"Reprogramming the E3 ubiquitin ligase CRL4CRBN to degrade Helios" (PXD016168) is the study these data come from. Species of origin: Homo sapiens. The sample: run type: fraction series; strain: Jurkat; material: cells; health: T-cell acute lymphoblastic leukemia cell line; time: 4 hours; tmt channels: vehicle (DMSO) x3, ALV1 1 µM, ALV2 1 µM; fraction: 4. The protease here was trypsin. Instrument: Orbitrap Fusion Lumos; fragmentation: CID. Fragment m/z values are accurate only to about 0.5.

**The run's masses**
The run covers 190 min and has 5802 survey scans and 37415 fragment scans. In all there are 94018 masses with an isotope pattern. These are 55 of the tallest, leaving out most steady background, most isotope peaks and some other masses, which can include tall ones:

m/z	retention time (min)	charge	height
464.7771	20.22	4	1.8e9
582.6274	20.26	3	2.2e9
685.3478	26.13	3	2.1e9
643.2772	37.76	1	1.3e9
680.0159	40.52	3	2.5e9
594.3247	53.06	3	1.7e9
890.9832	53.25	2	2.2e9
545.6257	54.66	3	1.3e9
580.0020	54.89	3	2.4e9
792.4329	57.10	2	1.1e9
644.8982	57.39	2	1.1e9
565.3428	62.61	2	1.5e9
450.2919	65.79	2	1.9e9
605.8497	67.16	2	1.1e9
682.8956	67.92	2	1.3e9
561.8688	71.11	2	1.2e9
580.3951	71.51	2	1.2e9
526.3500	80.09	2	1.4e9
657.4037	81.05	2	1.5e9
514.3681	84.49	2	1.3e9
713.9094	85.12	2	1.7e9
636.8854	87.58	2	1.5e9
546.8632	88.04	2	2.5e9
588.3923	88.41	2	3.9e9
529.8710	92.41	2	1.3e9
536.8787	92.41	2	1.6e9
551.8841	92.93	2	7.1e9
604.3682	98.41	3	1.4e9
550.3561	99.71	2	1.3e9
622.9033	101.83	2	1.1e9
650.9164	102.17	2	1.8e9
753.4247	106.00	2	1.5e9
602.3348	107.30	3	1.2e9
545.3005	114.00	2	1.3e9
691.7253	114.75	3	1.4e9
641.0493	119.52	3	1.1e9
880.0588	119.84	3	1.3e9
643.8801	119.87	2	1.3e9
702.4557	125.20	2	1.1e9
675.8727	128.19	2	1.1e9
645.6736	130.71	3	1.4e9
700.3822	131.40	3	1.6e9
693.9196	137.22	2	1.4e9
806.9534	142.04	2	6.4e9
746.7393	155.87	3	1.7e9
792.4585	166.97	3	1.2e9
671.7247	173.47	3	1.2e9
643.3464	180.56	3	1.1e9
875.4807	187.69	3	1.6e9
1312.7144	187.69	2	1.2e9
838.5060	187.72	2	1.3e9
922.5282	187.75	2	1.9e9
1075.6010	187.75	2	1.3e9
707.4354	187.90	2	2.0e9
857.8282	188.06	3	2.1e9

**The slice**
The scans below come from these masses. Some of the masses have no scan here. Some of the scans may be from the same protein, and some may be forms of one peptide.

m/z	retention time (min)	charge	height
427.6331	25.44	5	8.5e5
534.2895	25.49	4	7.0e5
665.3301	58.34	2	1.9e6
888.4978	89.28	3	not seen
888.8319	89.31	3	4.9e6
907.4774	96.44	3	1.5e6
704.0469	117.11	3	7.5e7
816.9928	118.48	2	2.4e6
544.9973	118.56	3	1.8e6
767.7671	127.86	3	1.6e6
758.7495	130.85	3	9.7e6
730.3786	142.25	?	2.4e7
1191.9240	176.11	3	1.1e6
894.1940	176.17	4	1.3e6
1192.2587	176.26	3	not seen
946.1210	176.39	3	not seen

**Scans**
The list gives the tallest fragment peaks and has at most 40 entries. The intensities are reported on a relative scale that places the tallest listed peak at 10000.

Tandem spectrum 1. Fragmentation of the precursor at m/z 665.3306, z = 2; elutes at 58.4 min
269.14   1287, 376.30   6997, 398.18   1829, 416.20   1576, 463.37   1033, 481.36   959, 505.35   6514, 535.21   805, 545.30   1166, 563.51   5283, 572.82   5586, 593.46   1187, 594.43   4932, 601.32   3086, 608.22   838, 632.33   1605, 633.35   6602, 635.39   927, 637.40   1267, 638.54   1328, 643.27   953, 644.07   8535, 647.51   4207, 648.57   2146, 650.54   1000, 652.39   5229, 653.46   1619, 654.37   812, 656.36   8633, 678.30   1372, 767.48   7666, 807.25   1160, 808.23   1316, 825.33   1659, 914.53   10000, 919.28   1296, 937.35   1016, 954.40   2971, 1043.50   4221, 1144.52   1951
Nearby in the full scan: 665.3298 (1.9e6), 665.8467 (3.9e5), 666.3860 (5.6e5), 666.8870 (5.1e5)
Rank 1: NATEFDFEK(tmt) - firm, 99%
Marked peaks:
269.14   1287 [b3-H2O], 376.30   6997 [y1], 398.18   1829 [b4-H2O], 416.20   1576 [b4], 463.37   1033 [?], 481.36   959 [?], 505.35   6514 [y2], 535.21   805 [?], 545.30   1166 [b5-H2O], 563.51   5283 [?], 572.82   5586 [y7^2+], 593.46   1187 [?], 594.43   4932 [?], 601.32   3086 [?], 608.22   838 [?], 632.33   1605 [?], 633.35   6602 [?], 635.39   927 [y3-NH3], 637.40   1267 [?], 638.54   1328 [?], 643.27   953 [?], 644.07   8535 [?], 647.51   4207 [?], 648.57   2146 [?], 650.54   1000 [?], 652.39   5229 [y3], 653.46   1619 [y3 isotope], 654.37   812 [?], 656.36   8633 [precursor-H2O^2+], 678.30   1372 [b6], 767.48   7666 [y4], 807.25   1160 [b7-H2O], 808.23   1316 [?], 825.33   1659 [b7], 914.53   10000 [y5], 919.28   1296 [?], 937.35   1016 [b8-NH3], 954.40   2971 [b8], 1043.50   4221 [y6], 1144.52   1951 [y7]

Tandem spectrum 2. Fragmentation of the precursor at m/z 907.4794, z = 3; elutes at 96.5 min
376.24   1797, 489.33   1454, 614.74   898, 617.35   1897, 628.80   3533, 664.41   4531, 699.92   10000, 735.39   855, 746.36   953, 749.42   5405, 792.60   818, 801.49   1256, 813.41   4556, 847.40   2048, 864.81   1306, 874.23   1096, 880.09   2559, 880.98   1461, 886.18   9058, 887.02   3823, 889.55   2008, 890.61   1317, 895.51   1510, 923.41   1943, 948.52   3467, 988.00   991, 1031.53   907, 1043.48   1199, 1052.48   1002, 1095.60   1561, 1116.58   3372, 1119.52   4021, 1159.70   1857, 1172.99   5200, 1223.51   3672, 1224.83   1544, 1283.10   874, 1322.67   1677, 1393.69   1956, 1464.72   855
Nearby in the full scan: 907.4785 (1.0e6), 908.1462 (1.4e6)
Rank 1: (tmt)-AGPSYSMPVHAAVQM(ox)TTEQLK(tmt) - firm, 99%
Marked peaks:
376.24   1797 [y1], 489.33   1454 [y2], 614.74   898 [?], 617.35   1897 [y3], 628.80   3533 [b10^2+], 664.41   4531 [b11^2+], 699.92   10000 [b12^2+], 735.39   855 [?], 746.36   953 [y4], 749.42   5405 [b13^2+], 792.60   818 [?], 801.49   1256 [y12^2+], 813.41   4556 [b14^2+], 847.40   2048 [y5], 864.81   1306 [?], 874.23   1096 [?], 880.09   2559 [?], 880.98   1461 [?], 886.18   9058 [?], 887.02   3823 [?], 889.55   2008 [?], 890.61   1317 [?], 895.51   1510 [?], 923.41   1943 [b7], 948.52   3467 [y6], 988.00   991 [b17^2+], 1031.53   907 [?], 1043.48   1199 [b18-H2O^2+], 1052.48   1002 [b18^2+], 1095.60   1561 [y7], 1116.58   3372 [b19^2+], 1119.52   4021 [b9], 1159.70   1857 [?], 1172.99   5200 [b20^2+], 1223.51   3672 [y8], 1224.83   1544 [?], 1283.10   874 [?], 1322.67   1677 [y9], 1393.69   1956 [y10], 1464.72   855 [y11]

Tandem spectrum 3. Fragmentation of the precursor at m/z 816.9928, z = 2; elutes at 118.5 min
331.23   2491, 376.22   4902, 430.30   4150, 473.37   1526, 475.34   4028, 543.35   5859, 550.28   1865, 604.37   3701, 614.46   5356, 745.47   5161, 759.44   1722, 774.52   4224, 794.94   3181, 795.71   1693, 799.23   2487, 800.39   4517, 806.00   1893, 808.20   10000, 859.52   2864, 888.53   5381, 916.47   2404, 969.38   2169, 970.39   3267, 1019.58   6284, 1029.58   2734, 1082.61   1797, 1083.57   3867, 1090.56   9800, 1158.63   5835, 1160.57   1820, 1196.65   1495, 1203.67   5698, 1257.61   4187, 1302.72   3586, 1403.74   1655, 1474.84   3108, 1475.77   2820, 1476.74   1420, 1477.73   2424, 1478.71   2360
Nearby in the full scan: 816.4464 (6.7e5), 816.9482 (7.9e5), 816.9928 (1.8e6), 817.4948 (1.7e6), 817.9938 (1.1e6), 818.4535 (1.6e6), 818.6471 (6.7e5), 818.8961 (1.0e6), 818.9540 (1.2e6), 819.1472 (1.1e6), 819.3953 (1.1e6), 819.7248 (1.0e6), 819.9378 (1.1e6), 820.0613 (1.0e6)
Rank 1: (tmt)-TVIAMNGIEVK(tmt) - firm, 99%
Marked peaks:
331.23   2491 [b1], 376.22   4902 [y1], 430.30   4150 [b2], 473.37   1526 [?], 475.34   4028 [y2], 543.35   5859 [b3], 550.28   1865 [?], 604.37   3701 [y3], 614.46   5356 [b4], 745.47   5161 [b5], 759.44   1722 [?], 774.52   4224 [y5], 794.94   3181 [?], 795.71   1693 [?], 799.23   2487 [?], 800.39   4517 [?], 806.00   1893 [?], 808.20   10000 [precursor-H2O^2+], 859.52   2864 [b6], 888.53   5381 [y6], 916.47   2404 [b7], 969.38   2169 [?], 970.39   3267 [?], 1019.58   6284 [y7], 1029.58   2734 [b8], 1082.61   1797 [?], 1083.57   3867 [?], 1090.56   9800 [y8], 1158.63   5835 [b9], 1160.57   1820 [?], 1196.65   1495 [?], 1203.67   5698 [y9], 1257.61   4187 [b10], 1302.72   3586 [y10], 1403.74   1655 [?], 1474.84   3108 [?], 1475.77   2820 [?], 1476.74   1420 [?], 1477.73   2424 [?], 1478.71   2360 [?]

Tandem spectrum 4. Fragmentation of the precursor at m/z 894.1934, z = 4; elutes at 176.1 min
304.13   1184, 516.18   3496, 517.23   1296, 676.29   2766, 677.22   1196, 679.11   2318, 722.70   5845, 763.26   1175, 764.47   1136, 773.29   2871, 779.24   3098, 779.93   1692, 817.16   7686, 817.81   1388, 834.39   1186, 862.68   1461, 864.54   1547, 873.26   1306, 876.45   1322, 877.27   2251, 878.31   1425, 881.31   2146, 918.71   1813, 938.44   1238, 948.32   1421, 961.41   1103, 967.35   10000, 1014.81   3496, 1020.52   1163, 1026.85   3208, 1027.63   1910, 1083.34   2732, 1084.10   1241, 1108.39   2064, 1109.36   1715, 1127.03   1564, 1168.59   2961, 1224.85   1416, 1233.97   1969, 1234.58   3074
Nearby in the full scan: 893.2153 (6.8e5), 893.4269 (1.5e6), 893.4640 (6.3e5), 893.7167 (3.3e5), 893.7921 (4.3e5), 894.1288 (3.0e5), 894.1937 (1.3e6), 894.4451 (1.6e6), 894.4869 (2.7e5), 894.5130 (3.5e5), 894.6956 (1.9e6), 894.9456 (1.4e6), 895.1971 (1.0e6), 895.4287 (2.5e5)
Rank 1: (tmt)-LYQNSPLSSHPVVALSELSTLC(cam)ANSC(cam)PDER - good, 90%
Marked peaks:
304.13   1184 [y2], 516.18   3496 [y4], 517.23   1296 [y4 isotope], 676.29   2766 [y5], 677.22   1196 [y5 isotope], 679.11   2318 [b10^2+], 722.70   5845 [?], 763.26   1175 [y6], 764.47   1136 [?], 773.29   2871 [?], 779.24   3098 [?], 779.93   1692 [?], 817.16   7686 [?], 817.81   1388 [?], 834.39   1186 [?], 862.68   1461 [?], 864.54   1547 [?], 873.26   1306 [?], 876.45   1322 [?], 877.27   2251 [y7], 878.31   1425 [y7 isotope], 881.31   2146 [?], 918.71   1813 [b15^2+], 938.44   1238 [?], 948.32   1421 [y8], 961.41   1103 [?], 967.35   10000 [?], 1014.81   3496 [?], 1020.52   1163 [?], 1026.85   3208 [b17^2+], 1027.63   1910 [?], 1083.34   2732 [b18^2+], 1084.10   1241 [?], 1108.39   2064 [y9], 1109.36   1715 [y9 isotope], 1127.03   1564 [b19^2+], 1168.59   2961 [?], 1224.85   1416 [b21-H2O^2+], 1233.97   1969 [b21^2+], 1234.58   3074 [?]

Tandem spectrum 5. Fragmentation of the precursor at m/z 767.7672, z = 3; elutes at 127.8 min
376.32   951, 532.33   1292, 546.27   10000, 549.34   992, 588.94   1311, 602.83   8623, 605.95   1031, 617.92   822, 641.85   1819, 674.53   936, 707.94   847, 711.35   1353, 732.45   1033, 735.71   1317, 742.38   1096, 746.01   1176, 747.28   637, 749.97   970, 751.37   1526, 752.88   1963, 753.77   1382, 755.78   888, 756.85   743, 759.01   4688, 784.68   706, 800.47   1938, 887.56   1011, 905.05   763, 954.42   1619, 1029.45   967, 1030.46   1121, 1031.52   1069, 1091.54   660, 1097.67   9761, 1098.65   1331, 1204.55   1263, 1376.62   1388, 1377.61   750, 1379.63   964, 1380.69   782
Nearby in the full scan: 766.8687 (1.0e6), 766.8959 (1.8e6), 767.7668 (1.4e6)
Rank 1: (tmt)-SSSQSTFHIPLSPVEVK(tmt) - good, 90%
Marked peaks:
376.32   951 [y1], 532.33   1292 [?], 546.27   10000 [b8^2+], 549.34   992 [y8^2+], 588.94   1311 [?], 602.83   8623 [b9^2+], 605.95   1031 [y9^2+], 617.92   822 [?], 641.85   1819 [?], 674.53   936 [y10^2+], 707.94   847 [b11^2+], 711.35   1353 [?], 732.45   1033 [?], 735.71   1317 [?], 742.38   1096 [b12-H2O^2+], 746.01   1176 [?], 747.28   637 [?], 749.97   970 [?], 751.37   1526 [b12^2+], 752.88   1963 [?], 753.77   1382 [?], 755.78   888 [?], 756.85   743 [?], 759.01   4688 [?], 784.68   706 [?], 800.47   1938 [y5], 887.56   1011 [y6], 905.05   763 [b15-H2O^2+], 954.42   1619 [b7], 1029.45   967 [?], 1030.46   1121 [?], 1031.52   1069 [?], 1091.54   660 [b8], 1097.67   9761 [y8], 1098.65   1331 [y8 isotope], 1204.55   1263 [b9], 1376.62   1388 [?], 1377.61   750 [?], 1379.63   964 [?], 1380.69   782 [?]

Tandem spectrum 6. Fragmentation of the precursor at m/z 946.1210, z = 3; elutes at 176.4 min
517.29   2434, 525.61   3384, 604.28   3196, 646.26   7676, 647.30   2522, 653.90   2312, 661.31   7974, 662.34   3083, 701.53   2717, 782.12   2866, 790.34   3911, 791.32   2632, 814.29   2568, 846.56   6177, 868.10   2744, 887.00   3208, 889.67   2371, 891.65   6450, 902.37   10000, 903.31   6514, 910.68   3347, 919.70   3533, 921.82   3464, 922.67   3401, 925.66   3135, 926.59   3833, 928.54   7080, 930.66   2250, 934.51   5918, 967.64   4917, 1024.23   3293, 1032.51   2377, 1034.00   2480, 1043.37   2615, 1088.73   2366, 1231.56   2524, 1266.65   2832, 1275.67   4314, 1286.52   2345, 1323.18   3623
Rank 1: (tmt)-DTAEPNWNEEFEIELEGSQTLR - good, 90%
Marked peaks:
517.29   2434 [y4], 525.61   3384 [?], 604.28   3196 [y5], 646.26   7676 [b4], 647.30   2522 [b4 isotope], 653.90   2312 [?], 661.31   7974 [y6], 662.34   3083 [y6 isotope], 701.53   2717 [?], 782.12   2866 [b11^2+], 790.34   3911 [y7], 791.32   2632 [?], 814.29   2568 [?], 846.56   6177 [b12^2+], 868.10   2744 [?], 887.00   3208 [?], 889.67   2371 [?], 891.65   6450 [?], 902.37   10000 [?], 903.31   6514 [?], 910.68   3347 [?], 919.70   3533 [?], 921.82   3464 [?], 922.67   3401 [?], 925.66   3135 [?], 926.59   3833 [?], 928.54   7080 [?], 930.66   2250 [?], 934.51   5918 [?], 967.64   4917 [b14^2+], 1024.23   3293 [b15^2+], 1032.51   2377 [y9], 1034.00   2480 [?], 1043.37   2615 [b7], 1088.73   2366 [b16^2+], 1231.56   2524 [?], 1266.65   2832 [?], 1275.67   4314 [?], 1286.52   2345 [b9], 1323.18   3623 [?]

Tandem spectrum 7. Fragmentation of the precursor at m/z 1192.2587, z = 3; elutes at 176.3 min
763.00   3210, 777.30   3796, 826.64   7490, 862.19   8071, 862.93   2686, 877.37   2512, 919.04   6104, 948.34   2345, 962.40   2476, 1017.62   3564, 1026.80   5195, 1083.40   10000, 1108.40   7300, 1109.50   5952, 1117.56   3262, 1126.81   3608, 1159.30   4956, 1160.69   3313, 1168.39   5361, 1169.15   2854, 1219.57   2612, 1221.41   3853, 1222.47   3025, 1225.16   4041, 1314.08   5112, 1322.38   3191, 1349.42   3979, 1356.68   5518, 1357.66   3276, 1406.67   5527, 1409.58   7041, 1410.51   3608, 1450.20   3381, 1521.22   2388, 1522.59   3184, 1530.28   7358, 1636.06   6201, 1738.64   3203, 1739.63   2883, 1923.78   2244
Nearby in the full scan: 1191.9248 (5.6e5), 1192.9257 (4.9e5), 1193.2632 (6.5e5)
Rank 1: (tmt)-LYQNSPLSSHPVVALSELSTLC(cam)ANSC(cam)PDER selected as M+1 - tentative, 60%; else (tmt)-LYQN(deam)SPLSSHPVVALSELSTLC(cam)ANSC(cam)PDER - speculative, 30%; else (tmt)-LYQ(deam)NSPLSSHPVVALSELSTLC(cam)ANSC(cam)PDER - speculative, 5%
The extra dalton could be deamidation or an isotope peak.
Marked peaks (top candidate):
763.00   3210 [y6], 777.30   3796 [?], 826.64   7490 [b13^2+ or y14^2+], 862.19   8071 [b14^2+], 862.93   2686 [?], 877.37   2512 [y7], 919.04   6104 [?], 948.34   2345 [y8], 962.40   2476 [b16^2+ or y17^2+], 1017.62   3564 [?], 1026.80   5195 [b17^2+], 1083.40   10000 [b18^2+], 1108.40   7300 [y9], 1109.50   5952 [?], 1117.56   3262 [?], 1126.81   3608 [b19^2+], 1159.30   4956 [?], 1160.69   3313 [?], 1168.39   5361 [?], 1169.15   2854 [?], 1219.57   2612 [b9], 1221.41   3853 [y10], 1222.47   3025 [y10 isotope], 1225.16   4041 [?], 1314.08   5112 [b22^2+], 1322.38   3191 [y11], 1349.42   3979 [b23^2+], 1356.68   5518 [b10], 1357.66   3276 [b10 isotope], 1406.67   5527 [b24^2+], 1409.58   7041 [y12], 1410.51   3608 [y12 isotope], 1450.20   3381 [b25^2+], 1521.22   2388 [b26-NH3^2+ or b26-H2O^2+], 1522.59   3184 [y13], 1530.28   7358 [?], 1636.06   6201 [b28^2+], 1738.64   3203 [y15], 1739.63   2883 [y15 isotope], 1923.78   2244 [?]

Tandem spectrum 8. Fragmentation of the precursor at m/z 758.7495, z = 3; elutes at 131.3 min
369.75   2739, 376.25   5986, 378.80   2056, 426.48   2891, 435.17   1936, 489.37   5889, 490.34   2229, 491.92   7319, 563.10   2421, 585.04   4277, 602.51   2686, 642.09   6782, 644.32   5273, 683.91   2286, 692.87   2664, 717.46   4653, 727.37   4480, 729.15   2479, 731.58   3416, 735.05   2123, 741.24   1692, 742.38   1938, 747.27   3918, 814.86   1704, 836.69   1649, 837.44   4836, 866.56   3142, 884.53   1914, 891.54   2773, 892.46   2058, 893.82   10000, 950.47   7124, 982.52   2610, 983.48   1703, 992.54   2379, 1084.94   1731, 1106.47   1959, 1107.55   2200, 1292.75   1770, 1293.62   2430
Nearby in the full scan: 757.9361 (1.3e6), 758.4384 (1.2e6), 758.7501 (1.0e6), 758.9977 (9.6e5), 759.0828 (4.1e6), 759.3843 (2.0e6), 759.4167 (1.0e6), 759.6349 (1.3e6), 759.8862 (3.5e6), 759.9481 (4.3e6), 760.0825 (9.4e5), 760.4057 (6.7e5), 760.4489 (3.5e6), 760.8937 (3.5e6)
Rank 1: (tmt)-SSNHTLIWNTC(cam)ELLK(tmt) - firm, 99%
Marked peaks:
369.75   2739 [?], 376.25   5986 [y1], 378.80   2056 [b5^2+], 426.48   2891 [?], 435.17   1936 [b6^2+], 489.37   5889 [y2], 490.34   2229 [y2 isotope], 491.92   7319 [b7^2+], 563.10   2421 [?], 585.04   4277 [b8^2+], 602.51   2686 [y3], 642.09   6782 [b9^2+], 644.32   5273 [?], 683.91   2286 [?], 692.87   2664 [?], 717.46   4653 [?], 727.37   4480 [?], 729.15   2479 [?], 731.58   3416 [y4], 735.05   2123 [?], 741.24   1692 [?], 742.38   1938 [?], 747.27   3918 [?], 814.86   1704 [?], 836.69   1649 [?], 837.44   4836 [?], 866.56   3142 [?], 884.53   1914 [b13-H2O^2+], 891.54   2773 [y5], 892.46   2058 [?], 893.82   10000 [b13^2+], 950.47   7124 [b14^2+], 982.52   2610 [b7], 983.48   1703 [b7 isotope], 992.54   2379 [y6], 1084.94   1731 [?], 1106.47   1959 [y7], 1107.55   2200 [?], 1292.75   1770 [y8], 1293.62   2430 [?]

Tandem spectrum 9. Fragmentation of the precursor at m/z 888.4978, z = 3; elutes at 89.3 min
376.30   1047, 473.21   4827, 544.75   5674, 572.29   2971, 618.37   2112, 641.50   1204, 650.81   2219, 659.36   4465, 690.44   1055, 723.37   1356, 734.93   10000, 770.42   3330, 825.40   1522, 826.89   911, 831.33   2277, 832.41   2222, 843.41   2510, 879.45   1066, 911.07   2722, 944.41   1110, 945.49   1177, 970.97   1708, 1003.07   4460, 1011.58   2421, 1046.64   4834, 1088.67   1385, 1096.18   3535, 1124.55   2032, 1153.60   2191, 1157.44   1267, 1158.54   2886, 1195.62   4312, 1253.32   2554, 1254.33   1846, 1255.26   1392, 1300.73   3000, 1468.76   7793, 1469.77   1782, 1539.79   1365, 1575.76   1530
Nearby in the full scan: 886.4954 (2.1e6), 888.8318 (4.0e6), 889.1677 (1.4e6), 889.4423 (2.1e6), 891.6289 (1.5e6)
Rank 1: (tmt)-QDVSPSPALAPAPDSVEQLRK(tmt) - firm, 99%
Marked peaks:
376.30   1047 [y1], 473.21   4827 [b2], 544.75   5674 [y7^2+], 572.29   2971 [b3], 618.37   2112 [?], 641.50   1204 [?], 650.81   2219 [y9^2+], 659.36   4465 [b4], 690.44   1055 [?], 723.37   1356 [?], 734.93   10000 [y11^2+], 770.42   3330 [y12^2+], 825.40   1522 [b6-H2O], 826.89   911 [y13^2+], 831.33   2277 [?], 832.41   2222 [?], 843.41   2510 [b6], 879.45   1066 [?], 911.07   2722 [y15^2+], 944.41   1110 [?], 945.49   1177 [?], 970.97   1708 [?], 1003.07   4460 [y17^2+], 1011.58   2421 [b8], 1046.64   4834 [y18^2+], 1088.67   1385 [y7], 1096.18   3535 [y19^2+], 1124.55   2032 [b9], 1153.60   2191 [y20^2+], 1157.44   1267 [?], 1158.54   2886 [?], 1195.62   4312 [b10], 1253.32   2554 [?], 1254.33   1846 [?], 1255.26   1392 [?], 1300.73   3000 [y9], 1468.76   7793 [y11], 1469.77   1782 [y11 isotope], 1539.79   1365 [y12], 1575.76   1530 [b14]

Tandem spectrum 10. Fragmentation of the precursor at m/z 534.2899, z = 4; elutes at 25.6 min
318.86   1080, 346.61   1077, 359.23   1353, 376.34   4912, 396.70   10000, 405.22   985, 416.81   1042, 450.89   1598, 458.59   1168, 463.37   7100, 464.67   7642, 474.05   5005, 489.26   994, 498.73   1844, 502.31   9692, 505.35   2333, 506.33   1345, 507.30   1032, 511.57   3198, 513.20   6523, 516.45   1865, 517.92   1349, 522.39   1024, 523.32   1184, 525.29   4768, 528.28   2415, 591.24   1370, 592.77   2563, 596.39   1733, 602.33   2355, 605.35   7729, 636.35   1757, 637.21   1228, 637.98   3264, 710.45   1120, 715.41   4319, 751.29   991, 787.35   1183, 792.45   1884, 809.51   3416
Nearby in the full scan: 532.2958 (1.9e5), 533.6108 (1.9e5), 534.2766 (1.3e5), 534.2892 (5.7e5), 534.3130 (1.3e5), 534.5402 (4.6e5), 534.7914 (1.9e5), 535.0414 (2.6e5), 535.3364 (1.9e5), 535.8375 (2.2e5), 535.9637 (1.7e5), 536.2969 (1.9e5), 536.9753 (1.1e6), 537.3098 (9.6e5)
Rank 1: (tmt)-HTPASHPDHPLLQDALR - good, 90%
Marked peaks:
318.86   1080 [b4^2+], 346.61   1077 [?], 359.23   1353 [y3], 376.34   4912 [?], 396.70   10000 [?], 405.22   985 [?], 416.81   1042 [?], 450.89   1598 [?], 458.59   1168 [?], 463.37   7100 [y8^2+], 464.67   7642 [?], 474.05   5005 [?], 489.26   994 [?], 498.73   1844 [?], 502.31   9692 [?], 505.35   2333 [?], 506.33   1345 [?], 507.30   1032 [?], 511.57   3198 [b12^3+], 513.20   6523 [?], 516.45   1865 [?], 517.92   1349 [?], 522.39   1024 [?], 523.32   1184 [?], 525.29   4768 [?], 528.28   2415 [?], 591.24   1370 [?], 592.77   2563 [?], 596.39   1733 [b9-H2O^2+], 602.33   2355 [y5], 605.35   7729 [b9^2+], 636.35   1757 [b4], 637.21   1228 [?], 637.98   3264 [y11^2+], 710.45   1120 [b11^2+], 715.41   4319 [y6], 751.29   991 [?], 787.35   1183 [?], 792.45   1884 [?], 809.51   3416 [?]

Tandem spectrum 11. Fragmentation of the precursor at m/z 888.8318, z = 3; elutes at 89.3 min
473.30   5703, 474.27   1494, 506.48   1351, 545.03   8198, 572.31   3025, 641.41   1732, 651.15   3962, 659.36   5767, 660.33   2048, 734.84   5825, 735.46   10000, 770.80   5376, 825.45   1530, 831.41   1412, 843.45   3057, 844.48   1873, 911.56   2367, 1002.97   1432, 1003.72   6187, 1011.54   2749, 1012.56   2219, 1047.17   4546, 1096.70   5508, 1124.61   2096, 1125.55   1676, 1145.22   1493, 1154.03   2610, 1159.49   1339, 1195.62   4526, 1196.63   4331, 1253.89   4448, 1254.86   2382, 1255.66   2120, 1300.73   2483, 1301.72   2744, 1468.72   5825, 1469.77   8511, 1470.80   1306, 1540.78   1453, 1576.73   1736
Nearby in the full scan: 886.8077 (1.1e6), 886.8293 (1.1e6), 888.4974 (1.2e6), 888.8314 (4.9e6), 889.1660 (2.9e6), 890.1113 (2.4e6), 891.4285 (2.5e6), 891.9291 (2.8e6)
Rank 1: (tmt)-QDVSPSPALAPAPDSVEQLRK(tmt) selected as M+1 - good, 85%; else (tmt)-QDVSPSPALAPAPDSVEQ(deam)LRK(tmt) - speculative, 10%
The extra dalton could be deamidation or an isotope peak.
Marked peaks (top candidate):
473.30   5703 [b2], 474.27   1494 [b2 isotope], 506.48   1351 [b8^2+], 545.03   8198 [y7^2+], 572.31   3025 [b3], 641.41   1732 [b4-H2O], 651.15   3962 [y9^2+], 659.36   5767 [b4], 660.33   2048 [b4 isotope], 734.84   5825 [y11^2+], 735.46   10000 [?], 770.80   5376 [y12^2+], 825.45   1530 [b6-H2O], 831.41   1412 [?], 843.45   3057 [b6], 844.48   1873 [b6 isotope], 911.56   2367 [?], 1002.97   1432 [y17^2+], 1003.72   6187 [?], 1011.54   2749 [b8], 1012.56   2219 [b8 isotope], 1047.17   4546 [?], 1096.70   5508 [?], 1124.61   2096 [b9], 1125.55   1676 [b9 isotope], 1145.22   1493 [?], 1154.03   2610 [y20^2+], 1159.49   1339 [?], 1195.62   4526 [b10], 1196.63   4331 [?], 1253.89   4448 [?], 1254.86   2382 [?], 1255.66   2120 [?], 1300.73   2483 [y9], 1301.72   2744 [?], 1468.72   5825 [y11], 1469.77   8511 [?], 1470.80   1306 [?], 1540.78   1453 [?], 1576.73   1736 [?]

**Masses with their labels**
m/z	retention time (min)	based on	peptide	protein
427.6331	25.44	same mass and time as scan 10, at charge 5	(tmt)-HTPASHPDHPLLQDALR	BCR
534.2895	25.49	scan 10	(tmt)-HTPASHPDHPLLQDALR	BCR
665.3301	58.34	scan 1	NATEFDFEK(tmt)	MORC3
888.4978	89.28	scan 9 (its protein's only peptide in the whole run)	(tmt)-QDVSPSPALAPAPDSVEQLRK(tmt)	DENND1A (rests on one peptide)
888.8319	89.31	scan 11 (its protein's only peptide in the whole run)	(tmt)-QDVSPSPALAPAPDSVEQLRK(tmt) selected as M+1	DENND1A (rests on one peptide)
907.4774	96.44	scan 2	(tmt)-AGPSYSMPVHAAVQM(ox)TTEQLK(tmt)	HLTF
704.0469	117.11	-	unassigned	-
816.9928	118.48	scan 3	(tmt)-TVIAMNGIEVK(tmt)	BCR
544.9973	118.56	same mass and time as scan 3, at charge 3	(tmt)-TVIAMNGIEVK(tmt)	BCR
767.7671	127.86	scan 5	(tmt)-SSSQSTFHIPLSPVEVK(tmt)	ARHGEF11
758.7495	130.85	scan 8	(tmt)-SSNHTLIWNTC(cam)ELLK(tmt)	RTTN
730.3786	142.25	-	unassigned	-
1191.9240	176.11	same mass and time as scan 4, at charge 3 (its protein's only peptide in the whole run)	(tmt)-LYQNSPLSSHPVVALSELSTLC(cam)ANSC(cam)PDER	CHMP7 (rests on one peptide)
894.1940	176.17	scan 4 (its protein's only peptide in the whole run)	(tmt)-LYQNSPLSSHPVVALSELSTLC(cam)ANSC(cam)PDER	CHMP7 (rests on one peptide)
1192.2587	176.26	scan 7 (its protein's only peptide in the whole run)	(tmt)-LYQNSPLSSHPVVALSELSTLC(cam)ANSC(cam)PDER selected as M+1 (uncertain)	CHMP7 (rests on one peptide)
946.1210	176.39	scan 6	(tmt)-DTAEPNWNEEFEIELEGSQTLR	BCR

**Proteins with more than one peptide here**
- Scans 3, 6 and 10: 3 peptides of Breakpoint cluster region protein (BCR, P11274). These scans cover residues 663-679, 952-973 and 1018-1028 of its 1271 residues.